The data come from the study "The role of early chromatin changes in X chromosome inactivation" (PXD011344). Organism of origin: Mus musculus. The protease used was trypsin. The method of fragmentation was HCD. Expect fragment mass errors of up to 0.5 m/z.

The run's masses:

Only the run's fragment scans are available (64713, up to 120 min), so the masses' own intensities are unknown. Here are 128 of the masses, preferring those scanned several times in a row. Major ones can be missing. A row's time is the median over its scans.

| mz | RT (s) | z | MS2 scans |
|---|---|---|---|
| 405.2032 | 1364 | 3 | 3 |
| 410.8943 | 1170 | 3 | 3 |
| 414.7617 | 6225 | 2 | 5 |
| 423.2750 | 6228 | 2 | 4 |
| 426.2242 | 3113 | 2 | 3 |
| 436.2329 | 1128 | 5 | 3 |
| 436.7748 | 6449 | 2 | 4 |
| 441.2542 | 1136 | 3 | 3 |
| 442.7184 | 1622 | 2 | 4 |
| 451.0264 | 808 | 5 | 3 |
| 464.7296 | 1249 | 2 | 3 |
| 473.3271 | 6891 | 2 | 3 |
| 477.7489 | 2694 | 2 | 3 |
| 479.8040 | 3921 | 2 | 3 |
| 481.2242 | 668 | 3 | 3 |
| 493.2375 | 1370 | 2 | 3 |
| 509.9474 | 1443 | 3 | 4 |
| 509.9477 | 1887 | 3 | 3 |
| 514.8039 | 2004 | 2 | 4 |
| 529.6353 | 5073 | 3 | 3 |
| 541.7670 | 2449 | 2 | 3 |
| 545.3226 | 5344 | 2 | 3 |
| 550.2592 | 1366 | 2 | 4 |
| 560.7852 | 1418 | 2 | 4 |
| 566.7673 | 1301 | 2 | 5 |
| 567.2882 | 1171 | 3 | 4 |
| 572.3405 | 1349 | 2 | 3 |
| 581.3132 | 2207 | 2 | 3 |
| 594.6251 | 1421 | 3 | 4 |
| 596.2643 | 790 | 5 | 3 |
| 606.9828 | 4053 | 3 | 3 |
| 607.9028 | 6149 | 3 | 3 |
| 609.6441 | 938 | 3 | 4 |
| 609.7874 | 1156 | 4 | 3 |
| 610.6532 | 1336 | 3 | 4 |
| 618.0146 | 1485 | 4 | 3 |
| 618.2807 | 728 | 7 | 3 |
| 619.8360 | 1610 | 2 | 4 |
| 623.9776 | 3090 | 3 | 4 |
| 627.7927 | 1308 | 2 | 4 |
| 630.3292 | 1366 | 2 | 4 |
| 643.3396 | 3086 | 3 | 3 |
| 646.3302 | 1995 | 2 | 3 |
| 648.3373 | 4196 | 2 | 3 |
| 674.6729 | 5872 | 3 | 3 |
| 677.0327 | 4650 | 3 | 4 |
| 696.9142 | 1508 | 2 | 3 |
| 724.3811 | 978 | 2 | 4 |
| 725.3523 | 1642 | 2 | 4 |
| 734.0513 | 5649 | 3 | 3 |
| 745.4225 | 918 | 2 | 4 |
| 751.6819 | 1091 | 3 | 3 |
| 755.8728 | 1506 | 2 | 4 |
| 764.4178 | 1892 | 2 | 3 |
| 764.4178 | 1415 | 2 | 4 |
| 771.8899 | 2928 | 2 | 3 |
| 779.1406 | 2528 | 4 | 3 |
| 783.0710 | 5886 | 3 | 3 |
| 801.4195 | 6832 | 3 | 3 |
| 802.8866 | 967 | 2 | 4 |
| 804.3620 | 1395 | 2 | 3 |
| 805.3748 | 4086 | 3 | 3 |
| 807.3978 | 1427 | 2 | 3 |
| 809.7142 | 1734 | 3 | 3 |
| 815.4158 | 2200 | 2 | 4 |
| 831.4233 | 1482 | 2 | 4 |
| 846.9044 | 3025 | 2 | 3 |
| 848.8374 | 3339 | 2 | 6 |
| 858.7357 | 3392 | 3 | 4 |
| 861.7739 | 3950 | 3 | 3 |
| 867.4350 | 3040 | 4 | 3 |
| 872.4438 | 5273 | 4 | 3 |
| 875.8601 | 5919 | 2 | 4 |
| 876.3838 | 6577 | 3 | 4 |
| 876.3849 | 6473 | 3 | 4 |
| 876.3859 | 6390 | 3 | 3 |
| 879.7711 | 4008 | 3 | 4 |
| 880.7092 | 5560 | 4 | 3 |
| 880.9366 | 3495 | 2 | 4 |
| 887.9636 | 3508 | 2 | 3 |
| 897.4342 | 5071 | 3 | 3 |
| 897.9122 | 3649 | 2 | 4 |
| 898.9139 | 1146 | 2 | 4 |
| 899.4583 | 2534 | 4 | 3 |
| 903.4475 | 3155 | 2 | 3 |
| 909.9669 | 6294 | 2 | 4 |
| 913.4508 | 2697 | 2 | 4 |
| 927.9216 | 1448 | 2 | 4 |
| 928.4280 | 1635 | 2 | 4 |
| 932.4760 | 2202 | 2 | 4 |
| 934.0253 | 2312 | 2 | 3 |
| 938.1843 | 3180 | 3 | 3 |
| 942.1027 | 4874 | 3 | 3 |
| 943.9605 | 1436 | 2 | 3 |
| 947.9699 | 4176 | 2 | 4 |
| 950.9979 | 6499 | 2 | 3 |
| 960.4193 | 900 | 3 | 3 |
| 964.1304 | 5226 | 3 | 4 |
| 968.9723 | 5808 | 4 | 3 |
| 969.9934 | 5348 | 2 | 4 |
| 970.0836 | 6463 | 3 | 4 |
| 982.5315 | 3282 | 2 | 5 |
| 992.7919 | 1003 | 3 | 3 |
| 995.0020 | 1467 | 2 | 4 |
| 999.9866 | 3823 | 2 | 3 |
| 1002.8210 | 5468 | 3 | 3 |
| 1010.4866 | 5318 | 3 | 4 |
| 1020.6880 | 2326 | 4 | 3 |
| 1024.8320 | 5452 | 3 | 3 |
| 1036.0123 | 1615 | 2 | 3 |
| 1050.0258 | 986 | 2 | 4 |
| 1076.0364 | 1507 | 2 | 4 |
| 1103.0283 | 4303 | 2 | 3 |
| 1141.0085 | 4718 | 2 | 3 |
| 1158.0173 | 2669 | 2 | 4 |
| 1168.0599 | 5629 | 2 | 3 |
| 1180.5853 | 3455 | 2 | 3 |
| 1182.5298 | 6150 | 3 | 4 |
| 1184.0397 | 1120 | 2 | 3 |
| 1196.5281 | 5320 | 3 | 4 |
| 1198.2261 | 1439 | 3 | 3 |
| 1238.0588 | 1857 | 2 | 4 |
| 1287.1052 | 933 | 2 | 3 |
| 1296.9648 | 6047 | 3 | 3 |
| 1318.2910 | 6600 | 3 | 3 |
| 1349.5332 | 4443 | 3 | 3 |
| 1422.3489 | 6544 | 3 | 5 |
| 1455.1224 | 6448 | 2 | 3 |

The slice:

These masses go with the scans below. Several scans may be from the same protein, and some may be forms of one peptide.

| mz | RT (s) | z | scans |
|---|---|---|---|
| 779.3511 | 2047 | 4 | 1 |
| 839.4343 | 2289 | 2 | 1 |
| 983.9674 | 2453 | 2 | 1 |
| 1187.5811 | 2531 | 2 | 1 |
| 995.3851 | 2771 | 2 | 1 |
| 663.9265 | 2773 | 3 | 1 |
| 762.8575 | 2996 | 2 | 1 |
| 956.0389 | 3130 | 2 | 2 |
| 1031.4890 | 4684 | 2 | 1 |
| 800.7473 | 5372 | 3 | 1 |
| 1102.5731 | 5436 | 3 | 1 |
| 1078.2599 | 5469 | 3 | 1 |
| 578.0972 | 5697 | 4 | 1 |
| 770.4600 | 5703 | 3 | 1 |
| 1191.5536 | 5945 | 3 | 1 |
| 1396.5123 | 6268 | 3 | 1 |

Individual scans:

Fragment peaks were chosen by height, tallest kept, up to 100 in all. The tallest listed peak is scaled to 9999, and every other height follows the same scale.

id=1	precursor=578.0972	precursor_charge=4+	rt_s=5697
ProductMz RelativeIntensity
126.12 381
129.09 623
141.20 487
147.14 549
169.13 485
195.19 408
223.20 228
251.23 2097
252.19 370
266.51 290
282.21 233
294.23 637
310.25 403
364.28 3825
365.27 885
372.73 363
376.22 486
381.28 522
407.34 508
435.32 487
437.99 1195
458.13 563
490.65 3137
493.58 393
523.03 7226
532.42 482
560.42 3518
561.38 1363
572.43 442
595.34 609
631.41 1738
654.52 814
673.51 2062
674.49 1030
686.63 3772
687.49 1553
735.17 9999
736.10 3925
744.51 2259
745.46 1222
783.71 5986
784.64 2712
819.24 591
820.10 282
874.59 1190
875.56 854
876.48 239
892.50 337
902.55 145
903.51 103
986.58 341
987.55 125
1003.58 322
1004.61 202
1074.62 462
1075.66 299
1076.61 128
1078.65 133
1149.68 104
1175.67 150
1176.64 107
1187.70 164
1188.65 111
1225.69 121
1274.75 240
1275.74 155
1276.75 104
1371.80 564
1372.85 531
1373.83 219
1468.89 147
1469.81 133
Peak annotations:
147.14	y1 +K
294.23	y2 +F
407.34	y3 +L
874.59	y7
437.99	y7++
1003.58	y8 +E
1074.62	y9 +A
1187.70	y10 +L
1274.75	y11 +S
1371.80	y12 +P
686.63	y12++
1468.89	y13 +P
735.17	y13++
490.65	y13+++
783.71	y14++ +P
523.03	y14+++
819.24	y15++ +A
251.23	b2 +LH
126.12	b2++
364.28	b3 +I
560.42	b5 +PV
673.51	b6 +I
744.51	b7 +A
372.73	b7++
129.09	y1-H2O
986.58	y8-NH3
223.20	a2
532.42	a5
365.27	b3 isotope
561.38	b5 isotope
674.49	b6 isotope
745.46	b7 isotope
987.55	y8-NH3 isotope
1004.61	y8 isotope
1075.66	y9 isotope
1188.65	y10 isotope
1275.74	y11 isotope
1372.85	y12 isotope
1469.81	y13 isotope
Proposed sequence: LHIPVIAPPPSLAEPLKELFK
How sure: confident

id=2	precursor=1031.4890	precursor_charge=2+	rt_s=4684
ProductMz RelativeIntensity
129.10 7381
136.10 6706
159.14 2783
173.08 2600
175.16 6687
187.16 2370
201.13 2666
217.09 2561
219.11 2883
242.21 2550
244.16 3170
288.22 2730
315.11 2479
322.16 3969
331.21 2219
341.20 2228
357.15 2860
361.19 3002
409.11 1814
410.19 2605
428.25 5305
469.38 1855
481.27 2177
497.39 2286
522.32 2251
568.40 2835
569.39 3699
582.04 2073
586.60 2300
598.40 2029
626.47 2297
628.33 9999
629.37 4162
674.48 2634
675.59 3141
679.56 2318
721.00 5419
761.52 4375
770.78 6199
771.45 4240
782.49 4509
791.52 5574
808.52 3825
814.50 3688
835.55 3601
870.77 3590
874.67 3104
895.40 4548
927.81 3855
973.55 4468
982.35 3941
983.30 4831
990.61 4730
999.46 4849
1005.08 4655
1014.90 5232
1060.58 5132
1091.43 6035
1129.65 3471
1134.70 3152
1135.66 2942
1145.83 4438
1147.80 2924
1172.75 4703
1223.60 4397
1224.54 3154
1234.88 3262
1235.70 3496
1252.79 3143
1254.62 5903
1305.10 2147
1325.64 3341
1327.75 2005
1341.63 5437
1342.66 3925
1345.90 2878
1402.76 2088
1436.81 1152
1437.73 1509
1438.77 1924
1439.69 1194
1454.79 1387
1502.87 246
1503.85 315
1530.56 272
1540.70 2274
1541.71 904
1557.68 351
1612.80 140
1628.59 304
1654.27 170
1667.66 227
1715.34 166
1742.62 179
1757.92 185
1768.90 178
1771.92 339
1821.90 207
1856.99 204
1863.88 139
Peak annotations:
244.16	y2 +PK
331.21	y3 +S
428.25	y4 +P
598.40	y6 +GI
761.52	y7 +Y
973.55	y9 +PD
1060.58	y10 +S
1223.60	y11 +Y
1540.70	y14 +PGY
814.50	y15++ +S
219.11	b2 +FA
322.16	b3 +C
522.32	b5 +LS
129.10	y1-H2O
410.19	y4-H2O
201.13	b2-H2O
1503.85	b14-H2O
136.10	imm(Y)
1224.54	y11 isotope
1541.71	y14 isotope
Proposed sequence: FACLSPGYYSPDYGIPSPK
How sure: confident

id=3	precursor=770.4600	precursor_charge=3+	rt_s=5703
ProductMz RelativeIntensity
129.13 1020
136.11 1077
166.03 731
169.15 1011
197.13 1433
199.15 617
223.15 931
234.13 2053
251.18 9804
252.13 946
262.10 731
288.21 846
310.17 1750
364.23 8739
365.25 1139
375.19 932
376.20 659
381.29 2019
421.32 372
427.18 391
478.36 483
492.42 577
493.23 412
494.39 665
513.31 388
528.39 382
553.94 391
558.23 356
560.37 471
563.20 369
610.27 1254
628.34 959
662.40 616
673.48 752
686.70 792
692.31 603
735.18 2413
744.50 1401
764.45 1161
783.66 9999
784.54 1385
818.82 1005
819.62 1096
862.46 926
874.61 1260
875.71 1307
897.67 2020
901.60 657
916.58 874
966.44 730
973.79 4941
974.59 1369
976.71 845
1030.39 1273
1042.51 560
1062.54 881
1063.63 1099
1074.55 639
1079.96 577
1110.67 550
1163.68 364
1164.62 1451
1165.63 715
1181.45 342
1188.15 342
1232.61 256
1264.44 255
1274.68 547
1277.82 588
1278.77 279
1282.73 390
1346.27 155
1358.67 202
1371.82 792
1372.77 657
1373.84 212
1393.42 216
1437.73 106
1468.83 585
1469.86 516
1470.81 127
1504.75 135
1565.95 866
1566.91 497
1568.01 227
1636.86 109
The same neutral mass as scan 1, at another charge and at about the same time. The peaks in common include that scan's y9, y11, y12, y12++, y13, y13++, y14++ and y15++.
Peak annotations:
874.61	y7
1074.55	y9 +AE
1274.68	y11 +SL
1371.82	y12 +P
686.70	y12++
1468.83	y13 +P
735.18	y13++
1565.95	y14 +P
783.66	y14++
1636.86	y15 +A
818.82	y15++
875.71	y16++ +I
973.79	y18++ +PV
1030.39	y19++ +I
251.18	b2 +LH
364.23	b3 +I
560.37	b5 +PV
673.48	b6 +I
744.50	b7 +A
421.32	b8++ +P
129.13	y1-H2O
223.15	a2
764.45	precursor-H2O+++
365.25	b3 isotope
1372.77	y12 isotope
1469.86	y13 isotope
1566.91	y14 isotope
Proposed sequence: LHIPVIAPPPSLAEPLKELFK
How sure: confident

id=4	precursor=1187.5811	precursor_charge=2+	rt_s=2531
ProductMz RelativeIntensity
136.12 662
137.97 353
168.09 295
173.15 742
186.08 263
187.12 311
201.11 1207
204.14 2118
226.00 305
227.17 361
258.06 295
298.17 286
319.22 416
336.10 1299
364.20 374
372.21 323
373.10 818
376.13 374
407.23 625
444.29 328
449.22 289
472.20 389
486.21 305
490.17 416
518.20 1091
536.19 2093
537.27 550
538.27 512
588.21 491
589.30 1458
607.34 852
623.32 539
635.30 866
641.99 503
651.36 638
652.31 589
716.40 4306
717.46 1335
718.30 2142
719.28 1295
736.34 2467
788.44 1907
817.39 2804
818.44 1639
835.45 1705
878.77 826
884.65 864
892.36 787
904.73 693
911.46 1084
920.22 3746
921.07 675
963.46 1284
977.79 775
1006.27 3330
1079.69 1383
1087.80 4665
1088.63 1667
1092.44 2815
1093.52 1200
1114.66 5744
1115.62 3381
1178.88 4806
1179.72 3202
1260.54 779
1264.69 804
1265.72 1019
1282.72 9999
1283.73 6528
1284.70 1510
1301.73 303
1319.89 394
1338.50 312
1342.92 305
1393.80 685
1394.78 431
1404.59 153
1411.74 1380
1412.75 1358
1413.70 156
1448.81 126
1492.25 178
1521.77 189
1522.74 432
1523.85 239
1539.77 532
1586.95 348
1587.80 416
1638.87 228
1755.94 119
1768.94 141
Peak annotations:
204.14	y2 +GK
319.22	y3 +D
376.13	y4 +G
716.40	y7 +PSR
1114.66	y11
1282.72	y13 +PA
641.99	y13++
1411.74	y14 +E
1638.87	y16 +VQ
884.65	y17++ +E
920.22	y18++ +A
1006.27	y20++ +GD
1087.80	y21++ +Y
201.11	b2 +SI
364.20	b3 +Y
536.19	b5 +GD
607.34	b6 +A
736.34	b7 +E
835.45	b8 +V
963.46	b9 +Q
1092.44	b10 +E
1260.54	b12 +PA
1755.94	b17
186.08	y2-H2O
187.12	y2-NH3
1264.69	y13-H2O
1265.72	y13-NH3
1393.80	y14-H2O
1521.77	y15-H2O
1522.74	y15-NH3
518.20	b5-H2O
589.30	b6-H2O
718.30	b7-H2O
173.15	a2
336.10	a3
817.39	y8 or b8-H2O
1178.88	precursor-H2O++
136.12	imm(Y)
537.27	b5 isotope
717.46	y7 isotope
719.28	b7-H2O isotope
1093.52	b10 isotope
1115.62	y11 isotope
1283.73	y13 isotope
1412.75	y14 isotope
1523.85	y15-NH3 isotope
Proposed sequence: SIYGDAEVQEPAPSLTPSRGDGK
How sure: confident

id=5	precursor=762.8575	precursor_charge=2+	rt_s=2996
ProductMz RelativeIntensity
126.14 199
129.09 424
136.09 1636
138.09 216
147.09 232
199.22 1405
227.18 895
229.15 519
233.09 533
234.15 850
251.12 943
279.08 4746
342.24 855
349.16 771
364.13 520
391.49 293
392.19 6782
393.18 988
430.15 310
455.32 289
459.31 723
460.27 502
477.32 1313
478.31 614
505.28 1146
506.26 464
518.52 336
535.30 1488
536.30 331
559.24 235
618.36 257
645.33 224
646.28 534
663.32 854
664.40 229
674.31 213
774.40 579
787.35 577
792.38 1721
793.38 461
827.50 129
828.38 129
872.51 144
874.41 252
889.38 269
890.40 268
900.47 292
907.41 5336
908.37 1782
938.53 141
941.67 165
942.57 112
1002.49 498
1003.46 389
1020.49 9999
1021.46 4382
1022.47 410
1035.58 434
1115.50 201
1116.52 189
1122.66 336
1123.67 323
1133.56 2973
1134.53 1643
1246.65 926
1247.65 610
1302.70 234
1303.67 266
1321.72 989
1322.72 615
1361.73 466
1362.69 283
Peak annotations:
147.09	y1 +K
234.15	y2 +S
349.16	y3 +D
535.30	y5 +GE
663.32	y6 +Q
792.38	y7 +E
907.41	y8 +D
1020.49	y9 +L
1133.56	y10 +I
1246.65	y11 +L
279.08	b2 +YD
392.19	b3 +L
505.28	b4 +I
618.36	b5 +L
129.09	y1-H2O
645.33	y6-H2O
646.28	y6-NH3
774.40	y7-H2O
889.38	y8-H2O
1002.49	y9-H2O
1115.50	y10-H2O
251.12	a2
364.13	a3
477.32	a4
393.18	b3 isotope
506.26	b4 isotope
536.30	y5 isotope
664.40	y6 isotope
793.38	y7 isotope
908.37	y8 isotope
1021.46	y9 isotope
1134.53	y10 isotope
1247.65	y11 isotope
Proposed sequence: YDLILDEQGEDSK
How sure: confident

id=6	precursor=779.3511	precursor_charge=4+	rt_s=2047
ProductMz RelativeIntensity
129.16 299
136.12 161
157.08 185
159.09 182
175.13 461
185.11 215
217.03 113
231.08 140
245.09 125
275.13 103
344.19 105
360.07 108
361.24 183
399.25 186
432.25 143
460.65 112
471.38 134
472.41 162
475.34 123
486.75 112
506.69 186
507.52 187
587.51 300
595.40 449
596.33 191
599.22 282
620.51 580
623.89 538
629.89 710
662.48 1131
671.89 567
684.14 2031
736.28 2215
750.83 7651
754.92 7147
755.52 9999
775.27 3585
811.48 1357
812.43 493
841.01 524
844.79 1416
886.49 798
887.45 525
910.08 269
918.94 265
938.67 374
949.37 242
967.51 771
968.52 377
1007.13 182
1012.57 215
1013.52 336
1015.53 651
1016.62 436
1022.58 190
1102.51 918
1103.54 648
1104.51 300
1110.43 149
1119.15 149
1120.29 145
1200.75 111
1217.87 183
Peak annotations: nothing assigned
Proposed sequence: unknown

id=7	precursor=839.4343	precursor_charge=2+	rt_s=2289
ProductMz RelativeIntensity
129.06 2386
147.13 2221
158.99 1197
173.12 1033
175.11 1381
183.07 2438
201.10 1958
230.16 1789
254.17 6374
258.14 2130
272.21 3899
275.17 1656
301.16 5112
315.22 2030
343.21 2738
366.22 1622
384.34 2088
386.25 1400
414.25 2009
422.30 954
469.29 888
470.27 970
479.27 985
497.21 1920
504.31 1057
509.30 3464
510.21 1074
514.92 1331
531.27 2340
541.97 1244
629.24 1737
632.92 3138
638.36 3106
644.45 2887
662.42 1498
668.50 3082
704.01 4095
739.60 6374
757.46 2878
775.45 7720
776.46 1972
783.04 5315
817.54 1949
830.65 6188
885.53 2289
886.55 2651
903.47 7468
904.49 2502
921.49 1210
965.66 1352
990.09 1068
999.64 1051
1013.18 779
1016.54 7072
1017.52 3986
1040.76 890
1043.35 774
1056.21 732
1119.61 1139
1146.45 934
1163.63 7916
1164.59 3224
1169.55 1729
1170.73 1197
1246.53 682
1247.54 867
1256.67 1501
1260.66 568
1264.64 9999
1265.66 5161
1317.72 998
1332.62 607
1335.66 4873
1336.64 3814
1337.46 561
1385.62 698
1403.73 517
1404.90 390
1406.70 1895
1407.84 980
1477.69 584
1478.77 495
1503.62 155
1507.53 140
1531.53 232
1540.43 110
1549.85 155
Peak annotations:
147.13	y1 +K
275.17	y2 +Q
422.30	y3 +F
509.30	y4 +S
638.36	y5 +E
903.47	y7 +QH
1016.54	y8 +I
1163.63	y9 +F
1264.64	y10 +T
632.92	y10++
1335.66	y11 +A
668.50	y11++
1406.70	y12 +A
704.01	y12++
1477.69	y13 +A
739.60	y13++
783.04	y14++ +S
201.10	b2 +IS
272.21	b3 +A
343.21	b4 +A
414.25	b5 +A
662.42	b7 +TF
1169.55	b11
1256.67	b12 +S
1403.73	b13 +F
129.06	y1-H2O
258.14	y2-NH3
1246.53	y10-H2O
1317.72	y11-H2O
183.07	b2-H2O
254.17	b3-H2O
497.21	b6-H2O
644.45	b7-H2O
885.53	b9-H2O
1385.62	b13-H2O
173.12	a2
315.22	a4
386.25	a5
775.45	y6 or b8
830.65	precursor-H2O++
510.21	y4 isotope
904.49	y7 isotope
1017.52	y8 isotope
1164.59	y9 isotope
1170.73	b11 isotope
1265.66	y10 isotope
1336.64	y11 isotope
1404.90	b13 isotope
1407.84	y12 isotope
1478.77	y13 isotope
Proposed sequence: ISAAATFIQHESFQK
How sure: confident

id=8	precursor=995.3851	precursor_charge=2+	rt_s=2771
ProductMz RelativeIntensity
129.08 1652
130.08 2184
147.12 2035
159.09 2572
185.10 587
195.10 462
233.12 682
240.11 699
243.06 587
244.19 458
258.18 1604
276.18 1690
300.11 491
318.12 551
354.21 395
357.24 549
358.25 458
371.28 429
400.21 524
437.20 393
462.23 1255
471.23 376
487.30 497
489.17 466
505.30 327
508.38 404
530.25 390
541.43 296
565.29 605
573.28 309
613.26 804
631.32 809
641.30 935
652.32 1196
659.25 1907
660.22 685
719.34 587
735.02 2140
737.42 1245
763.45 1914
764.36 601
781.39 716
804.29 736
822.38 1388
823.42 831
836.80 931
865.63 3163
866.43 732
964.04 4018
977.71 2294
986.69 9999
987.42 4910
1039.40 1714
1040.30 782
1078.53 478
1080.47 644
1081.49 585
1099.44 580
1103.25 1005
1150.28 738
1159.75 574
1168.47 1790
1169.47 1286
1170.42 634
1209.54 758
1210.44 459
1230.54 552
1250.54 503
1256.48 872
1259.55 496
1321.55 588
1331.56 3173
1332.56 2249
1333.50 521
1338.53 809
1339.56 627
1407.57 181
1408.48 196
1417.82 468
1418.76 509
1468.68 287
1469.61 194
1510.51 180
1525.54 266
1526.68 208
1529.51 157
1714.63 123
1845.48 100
Peak annotations:
147.12	y1 +K
276.18	y2 +E
462.23	y3 +W
565.29	y4 +C
652.32	y5 +S
781.39	y6 +E
1039.40	y8 +EE
1168.47	y9 +E
1331.56	y10 +Y
1468.68	y11 +H
735.02	y11++
1525.54	y12 +G
763.45	y12++
836.80	y13++ +F
865.63	y14++ +G
318.12	b3 +EMG
659.25	b6 +FGH
822.38	b7 +Y
1080.47	b9 +EE
1209.54	b10 +E
1338.53	b11 +E
1714.63	b14 +SCW
129.08	y1-H2O
130.08	y1-NH3
258.18	y2-H2O
243.06	b2-H2O
300.11	b3-H2O
641.30	b6-H2O
804.29	b7-H2O
1407.57	b12-H2O
1510.51	b13-H2O
233.12	a2
437.20	a4
631.32	a6
986.69	precursor-H2O++
159.09	imm(W)
660.22	b6 isotope
823.42	b7 isotope
1040.30	y8 isotope
1169.47	y9 isotope
1210.44	b10 isotope
1332.56	y10 isotope
1339.56	b11 isotope
1469.61	y11 isotope
1526.68	y12 isotope
Proposed sequence: EMGFGHYEEEESCWEK
How sure: confident

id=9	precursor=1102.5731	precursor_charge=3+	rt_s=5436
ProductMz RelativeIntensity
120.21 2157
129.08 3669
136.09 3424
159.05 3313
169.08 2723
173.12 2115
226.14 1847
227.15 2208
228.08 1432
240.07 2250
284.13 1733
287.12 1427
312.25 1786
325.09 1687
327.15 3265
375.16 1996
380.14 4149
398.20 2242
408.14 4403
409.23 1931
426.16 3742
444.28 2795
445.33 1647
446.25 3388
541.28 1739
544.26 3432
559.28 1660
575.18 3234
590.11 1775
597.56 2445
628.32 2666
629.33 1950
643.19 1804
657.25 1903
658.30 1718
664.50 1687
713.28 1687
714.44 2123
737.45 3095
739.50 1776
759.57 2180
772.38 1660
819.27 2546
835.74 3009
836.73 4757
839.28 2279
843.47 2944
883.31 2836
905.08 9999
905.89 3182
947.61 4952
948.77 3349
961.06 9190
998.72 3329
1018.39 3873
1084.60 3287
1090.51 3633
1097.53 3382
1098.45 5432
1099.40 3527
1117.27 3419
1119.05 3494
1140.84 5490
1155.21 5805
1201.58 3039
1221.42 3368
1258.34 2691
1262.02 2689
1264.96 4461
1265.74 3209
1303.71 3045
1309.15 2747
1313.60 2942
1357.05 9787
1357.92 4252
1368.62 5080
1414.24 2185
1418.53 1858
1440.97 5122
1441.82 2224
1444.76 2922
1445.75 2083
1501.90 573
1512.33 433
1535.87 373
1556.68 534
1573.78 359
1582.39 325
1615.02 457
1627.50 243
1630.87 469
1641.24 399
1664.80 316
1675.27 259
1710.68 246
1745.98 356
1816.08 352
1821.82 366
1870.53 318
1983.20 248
Peak annotations:
444.28	y4
737.45	y7 +PPV
947.61	y9 +PL
1018.39	y10 +A
1630.87	y15
544.26	y15+++
590.11	y16+++ +H
1090.51	y20++
1221.42	y22++ +FD
1264.96	y23++ +S
843.47	y23+++
1357.05	y25++ +PS
905.08	y25+++
1440.97	y27++ +PA
961.06	y27+++
240.07	b2 +[Gln->pyro-Glu]-QQ
327.15	b3 +S
426.16	b4 +V
129.08	y1-H2O
408.14	b4-H2O
398.20	a4
759.57	y14++ or y21-H2O+++
120.21	imm(F)
Proposed sequence: [Gln->pyro-Glu]-QQSVPAPSSFDSPVQHLLEEKAPLPPVPAEK
How sure: probable

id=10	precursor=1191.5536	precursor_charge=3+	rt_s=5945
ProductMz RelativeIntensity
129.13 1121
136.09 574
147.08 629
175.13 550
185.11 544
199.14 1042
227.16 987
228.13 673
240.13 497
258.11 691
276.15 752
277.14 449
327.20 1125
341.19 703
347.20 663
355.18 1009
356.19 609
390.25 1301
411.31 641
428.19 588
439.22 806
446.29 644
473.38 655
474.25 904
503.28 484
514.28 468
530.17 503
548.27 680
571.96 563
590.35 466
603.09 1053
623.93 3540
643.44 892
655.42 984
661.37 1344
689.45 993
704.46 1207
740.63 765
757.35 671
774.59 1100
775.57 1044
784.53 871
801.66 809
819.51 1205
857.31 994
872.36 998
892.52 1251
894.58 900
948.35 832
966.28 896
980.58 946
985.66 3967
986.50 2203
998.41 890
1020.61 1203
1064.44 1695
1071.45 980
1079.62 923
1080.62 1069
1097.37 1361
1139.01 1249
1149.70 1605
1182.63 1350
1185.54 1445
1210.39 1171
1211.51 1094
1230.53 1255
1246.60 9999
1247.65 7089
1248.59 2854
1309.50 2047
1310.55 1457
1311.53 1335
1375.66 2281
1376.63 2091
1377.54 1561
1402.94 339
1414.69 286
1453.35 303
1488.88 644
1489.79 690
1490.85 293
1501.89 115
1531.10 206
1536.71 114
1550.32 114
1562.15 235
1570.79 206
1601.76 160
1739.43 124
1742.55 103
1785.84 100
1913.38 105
Peak annotations: nothing assigned
Proposed sequence: unassigned

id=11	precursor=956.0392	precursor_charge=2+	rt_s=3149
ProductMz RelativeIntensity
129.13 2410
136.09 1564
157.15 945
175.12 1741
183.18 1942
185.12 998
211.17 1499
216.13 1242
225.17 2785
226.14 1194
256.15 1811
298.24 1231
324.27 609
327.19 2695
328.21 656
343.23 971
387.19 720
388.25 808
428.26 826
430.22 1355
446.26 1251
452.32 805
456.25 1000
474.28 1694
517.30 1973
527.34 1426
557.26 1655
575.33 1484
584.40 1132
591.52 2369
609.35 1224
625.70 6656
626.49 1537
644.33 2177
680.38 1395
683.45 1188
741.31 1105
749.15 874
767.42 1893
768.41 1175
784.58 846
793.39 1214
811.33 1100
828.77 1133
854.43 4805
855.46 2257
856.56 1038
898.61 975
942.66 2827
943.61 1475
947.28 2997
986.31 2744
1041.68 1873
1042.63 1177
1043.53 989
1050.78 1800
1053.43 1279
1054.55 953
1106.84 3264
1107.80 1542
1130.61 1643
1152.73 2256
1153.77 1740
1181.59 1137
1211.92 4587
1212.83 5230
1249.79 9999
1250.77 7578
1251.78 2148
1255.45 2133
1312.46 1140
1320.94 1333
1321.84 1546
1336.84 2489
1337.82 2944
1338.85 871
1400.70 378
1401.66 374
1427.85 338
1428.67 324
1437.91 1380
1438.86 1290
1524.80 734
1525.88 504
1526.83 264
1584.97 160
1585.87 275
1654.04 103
Peak annotations: nothing assigned
Proposed sequence: none found

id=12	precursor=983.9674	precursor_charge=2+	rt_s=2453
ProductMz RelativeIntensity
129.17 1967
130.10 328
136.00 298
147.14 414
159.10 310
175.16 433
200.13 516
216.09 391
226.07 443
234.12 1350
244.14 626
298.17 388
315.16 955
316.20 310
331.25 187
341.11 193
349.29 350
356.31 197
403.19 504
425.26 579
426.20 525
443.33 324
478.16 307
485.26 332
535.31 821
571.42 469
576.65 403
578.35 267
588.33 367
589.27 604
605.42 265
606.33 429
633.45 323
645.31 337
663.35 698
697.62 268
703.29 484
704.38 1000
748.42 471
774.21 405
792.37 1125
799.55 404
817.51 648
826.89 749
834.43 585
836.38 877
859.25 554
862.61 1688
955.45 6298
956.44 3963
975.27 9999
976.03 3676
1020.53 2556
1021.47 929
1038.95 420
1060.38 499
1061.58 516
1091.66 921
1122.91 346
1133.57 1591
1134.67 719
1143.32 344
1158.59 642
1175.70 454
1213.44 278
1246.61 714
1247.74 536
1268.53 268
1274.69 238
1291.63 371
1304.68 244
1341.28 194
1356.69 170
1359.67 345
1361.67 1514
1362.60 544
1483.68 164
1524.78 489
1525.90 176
Compared with scan 5, the neutral mass is about 442.22 Da heavier. The peaks in common include scan 5's y2, y3, y5, y6, y7, y9, y10 and y11. Moved by the same mass: that scan's b3 to 834.43 (b7 here).
Peak annotations:
147.14	y1 +K
234.12	y2 +S
349.29	y3 +D
478.16	y4 +E
535.31	y5 +G
663.35	y6 +Q
792.37	y7 +E
1020.53	y9 +LD
1133.57	y10 +I
1246.61	y11 +L
1361.67	y12 +D
1524.78	y13 +Y
826.89	y14++ +K
862.61	y15++ +A
244.14	b2 +QD
315.16	b3 +A
443.33	b4 +K
606.33	b5 +Y
834.43	b7 +DL
1175.70	b10 +ILD
1304.68	b11 +E
129.17	y1-H2O
331.25	y3-H2O
645.31	y6-H2O
226.07	b2-H2O
298.17	b3-NH3
425.26	b4-H2O
588.33	b5-H2O
589.27	b5-NH3
703.29	b6-H2O
704.38	b6-NH3
817.51	b7-NH3
1158.59	b10-NH3
578.35	a5
975.27	precursor-H2O++
136.00	imm(Y)
1021.47	y9 isotope
1134.67	y10 isotope
1247.74	y11 isotope
1362.60	y12 isotope
1525.90	y13 isotope
Proposed sequence: QDAKYDLILDEQGEDSK
How sure: confident

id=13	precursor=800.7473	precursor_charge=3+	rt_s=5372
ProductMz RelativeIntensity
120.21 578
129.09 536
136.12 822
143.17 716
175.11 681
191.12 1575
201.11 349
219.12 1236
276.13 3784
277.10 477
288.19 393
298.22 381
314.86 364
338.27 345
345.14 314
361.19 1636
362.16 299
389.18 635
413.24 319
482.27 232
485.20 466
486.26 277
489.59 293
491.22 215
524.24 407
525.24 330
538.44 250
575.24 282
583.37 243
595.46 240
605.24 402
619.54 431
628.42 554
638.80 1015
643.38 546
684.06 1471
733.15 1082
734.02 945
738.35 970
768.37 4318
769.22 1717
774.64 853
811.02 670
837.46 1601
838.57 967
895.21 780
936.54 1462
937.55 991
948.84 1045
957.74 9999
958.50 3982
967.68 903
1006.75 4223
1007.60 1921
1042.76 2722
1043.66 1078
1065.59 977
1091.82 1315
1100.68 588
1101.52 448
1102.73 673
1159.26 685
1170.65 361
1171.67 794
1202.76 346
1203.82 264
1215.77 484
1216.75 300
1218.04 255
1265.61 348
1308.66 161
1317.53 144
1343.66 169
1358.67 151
Peak annotations:
175.11	y1 +R
338.27	y2 +Y
524.24	y3 +W
738.35	y5 +TL
837.46	y6 +V
936.54	y7 +V
1065.59	y8 +E
1202.76	y9 +H
1006.75	y15++
1091.82	y17++ +GI
219.12	b2 +AF
276.13	b3 +G
389.18	b4 +I
733.15	b12++
643.38	y10-H3PO4++
774.64	y12-H3PO4++
1042.76	y17-H3PO4++
201.11	b2-H2O
1100.68	b10-H3PO4
619.54	b11-H3PO4++
684.06	b12-H3PO4++
191.12	a2
361.19	a4
957.74	y15-H3PO4++ or y14++
768.37	precursor-H3PO4+++
120.21	imm(F)
136.12	imm(Y)
838.57	y6 isotope
937.55	y7 isotope
1101.52	b10-H3PO4 isotope
1203.82	y9 isotope
Proposed sequence: AFGIPIRVYT[Phospho]HEVVTLWYR
How sure: probable

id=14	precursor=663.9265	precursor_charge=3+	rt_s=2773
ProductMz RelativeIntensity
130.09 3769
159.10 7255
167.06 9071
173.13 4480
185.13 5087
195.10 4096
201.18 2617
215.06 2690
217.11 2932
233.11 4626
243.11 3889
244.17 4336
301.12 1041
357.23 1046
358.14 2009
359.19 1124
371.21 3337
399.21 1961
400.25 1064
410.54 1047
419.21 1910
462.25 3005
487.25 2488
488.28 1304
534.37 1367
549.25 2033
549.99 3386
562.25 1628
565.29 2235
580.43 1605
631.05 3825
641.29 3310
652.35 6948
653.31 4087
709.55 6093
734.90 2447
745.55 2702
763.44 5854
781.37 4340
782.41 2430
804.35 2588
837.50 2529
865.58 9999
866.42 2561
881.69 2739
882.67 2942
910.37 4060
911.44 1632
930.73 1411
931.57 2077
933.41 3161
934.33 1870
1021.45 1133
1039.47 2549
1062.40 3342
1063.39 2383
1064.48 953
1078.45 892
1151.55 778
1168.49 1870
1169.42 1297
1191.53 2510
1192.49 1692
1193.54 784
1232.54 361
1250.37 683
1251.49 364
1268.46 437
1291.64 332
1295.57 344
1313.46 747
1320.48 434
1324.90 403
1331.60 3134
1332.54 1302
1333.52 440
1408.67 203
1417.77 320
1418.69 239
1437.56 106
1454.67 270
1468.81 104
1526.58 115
Same neutral mass as scan 8, in a different charge state and at about the same time. The peaks in common include scan 8's y5, y6, y8, y9, y10, y11++, y12++ and y14++.
Peak annotations:
462.25	y3 +WEK
565.29	y4 +C
652.35	y5 +S
781.37	y6 +E
910.37	y7 +E
1039.47	y8 +E
1168.49	y9 +E
1331.60	y10 +Y
734.90	y11++ +H
763.44	y12++ +G
865.58	y14++ +GF
930.73	y15++ +M
130.09	y1-NH3
1021.45	y8-H2O
1151.55	y9-NH3
1313.46	y10-H2O
243.11	b2-H2O
641.29	b6-H2O
804.35	b7-H2O
933.41	b8-H2O
1062.40	b9-H2O
1191.53	b10-H2O
1320.48	b11-H2O
233.11	a2
159.10	imm(W)
782.41	y6 isotope
911.44	y7 isotope
934.33	b8-H2O isotope
1063.39	b9-H2O isotope
1169.42	y9 isotope
1192.49	b10-H2O isotope
1332.54	y10 isotope
Proposed sequence: EMGFGHYEEEESCWEK
How sure: confident

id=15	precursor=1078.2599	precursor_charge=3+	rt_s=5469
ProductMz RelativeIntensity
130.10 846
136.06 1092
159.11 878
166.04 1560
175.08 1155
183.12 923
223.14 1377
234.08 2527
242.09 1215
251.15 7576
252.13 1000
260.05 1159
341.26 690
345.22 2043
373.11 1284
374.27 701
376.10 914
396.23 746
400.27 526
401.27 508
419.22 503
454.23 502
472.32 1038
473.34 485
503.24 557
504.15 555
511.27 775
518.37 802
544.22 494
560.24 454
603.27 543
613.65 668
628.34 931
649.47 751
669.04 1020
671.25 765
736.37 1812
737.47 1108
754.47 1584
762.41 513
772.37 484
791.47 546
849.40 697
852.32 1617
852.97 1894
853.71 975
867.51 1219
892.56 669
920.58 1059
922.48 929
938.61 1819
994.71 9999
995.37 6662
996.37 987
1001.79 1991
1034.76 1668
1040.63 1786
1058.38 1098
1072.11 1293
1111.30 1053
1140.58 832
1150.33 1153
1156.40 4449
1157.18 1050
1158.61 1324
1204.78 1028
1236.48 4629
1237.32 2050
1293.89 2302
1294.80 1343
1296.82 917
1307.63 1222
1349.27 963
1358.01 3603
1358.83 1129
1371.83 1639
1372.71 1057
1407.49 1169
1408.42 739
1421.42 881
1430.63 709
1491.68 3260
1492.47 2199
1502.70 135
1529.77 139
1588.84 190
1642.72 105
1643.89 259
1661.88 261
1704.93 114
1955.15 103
Peak annotations:
175.08	y1 +R
852.97	y15++
1001.79	y18++ +GQL
1058.38	y19++ +L
1156.40	y21++ +PV
1236.48	y23++ +GC
1293.89	y24++ +D
1358.01	y25++ +Q[Deamidated]
1491.68	y28++ +PAV
1040.63	y29+++ +H
251.15	b2 +LH
419.22	b4 +PA
518.37	b5 +V
260.05	b5++
762.41	b7 +Q[Deamidated]D
922.48	b9 +GC
1529.77	b15
1349.27	y25-H2O++
853.71	b17-H2O++
223.14	a2
791.47	a8
995.37	y28+++ or b20-H2O++
Proposed sequence: LHPAVQ[Deamidated]DGCPVLGQLPPLVAPSLLEQEVRR
How sure: likely
Other possibilities: LHPAVQDGCPVLGQLPPLVAPSLLEQEVRR isolated at M+1 - unlikely

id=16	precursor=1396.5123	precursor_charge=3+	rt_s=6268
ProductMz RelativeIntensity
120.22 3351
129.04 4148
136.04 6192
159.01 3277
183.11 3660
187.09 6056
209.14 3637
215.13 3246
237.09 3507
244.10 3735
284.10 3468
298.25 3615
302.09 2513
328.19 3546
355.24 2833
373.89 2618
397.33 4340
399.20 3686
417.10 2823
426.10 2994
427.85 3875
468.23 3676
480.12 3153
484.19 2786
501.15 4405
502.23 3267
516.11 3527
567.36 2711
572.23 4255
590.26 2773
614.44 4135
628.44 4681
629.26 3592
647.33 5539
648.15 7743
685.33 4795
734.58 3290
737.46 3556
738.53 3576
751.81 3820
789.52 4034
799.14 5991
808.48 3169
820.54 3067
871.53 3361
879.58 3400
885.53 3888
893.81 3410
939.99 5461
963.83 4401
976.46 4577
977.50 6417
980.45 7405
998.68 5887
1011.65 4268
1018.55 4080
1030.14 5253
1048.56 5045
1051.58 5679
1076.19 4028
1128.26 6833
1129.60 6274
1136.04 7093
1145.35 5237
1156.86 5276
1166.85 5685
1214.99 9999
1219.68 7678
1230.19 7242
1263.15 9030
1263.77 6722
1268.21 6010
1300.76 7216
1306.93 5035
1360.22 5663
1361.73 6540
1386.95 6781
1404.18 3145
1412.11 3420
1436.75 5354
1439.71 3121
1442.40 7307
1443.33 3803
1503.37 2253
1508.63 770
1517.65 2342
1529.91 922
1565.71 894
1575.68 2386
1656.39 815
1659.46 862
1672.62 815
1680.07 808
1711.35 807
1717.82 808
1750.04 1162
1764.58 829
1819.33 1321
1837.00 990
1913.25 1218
Peak annotations: nothing assigned
Proposed sequence: none found

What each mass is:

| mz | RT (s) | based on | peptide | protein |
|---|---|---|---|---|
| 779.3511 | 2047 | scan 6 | no label | - |
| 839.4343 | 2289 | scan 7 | ISAAATFIQHESFQK | Pkp2 |
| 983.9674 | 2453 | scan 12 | QDAKYDLILDEQGEDSK | Ppil4 |
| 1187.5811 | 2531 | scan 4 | SIYGDAEVQEPAPSLTPSRGDGK | Misp3 |
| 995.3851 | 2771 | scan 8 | EMGFGHYEEEESCWEK | Ppil4 |
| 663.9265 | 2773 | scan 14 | EMGFGHYEEEESCWEK | Ppil4 |
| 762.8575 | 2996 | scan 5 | YDLILDEQGEDSK | Ppil4 |
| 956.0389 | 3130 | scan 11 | no label | - |
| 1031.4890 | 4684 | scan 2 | FACLSPGYYSPDYGIPSPK | Ankrd11 |
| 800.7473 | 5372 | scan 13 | AFGIPIRVYT[Phospho]HEVVTLWYR | Cdk1 |
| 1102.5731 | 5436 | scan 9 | [Gln->pyro-Glu]-QQSVPAPSSFDSPVQHLLEEKAPLPPVPAEK | Ankrd11 |
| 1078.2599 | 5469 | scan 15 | LHPAVQ[Deamidated]DGCPVLGQLPPLVAPSLLEQEVRR (uncertain) | Misp3 |
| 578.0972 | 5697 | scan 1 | LHIPVIAPPPSLAEPLKELFK | Ankrd11 |
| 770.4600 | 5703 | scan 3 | LHIPVIAPPPSLAEPLKELFK | Ankrd11 |
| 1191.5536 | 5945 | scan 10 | no label | - |
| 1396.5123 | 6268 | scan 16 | no label | - |

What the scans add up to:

- Scans 1, 2, 3 and 9: 3 peptides of Ankyrin repeat domain-containing protein 11 (Ankrd11, E9Q4F7). These scans cover residues 1797-1846 and 2466-2486 of its 2643 residues.
- Scans 4 and 15: 2 peptides of MISP family member 3 (Misp3, A0A087WQ89). These scans cover residues 123-152 and 166-188 of its 206 residues.
- Scans 5, 8, 12 and 14: 3 peptides of Peptidyl-prolyl cis-trans isomerase-like 4 (Ppil4, Q9CXG3). These scans cover residues 359-375 and 414-429 of its 492 residues.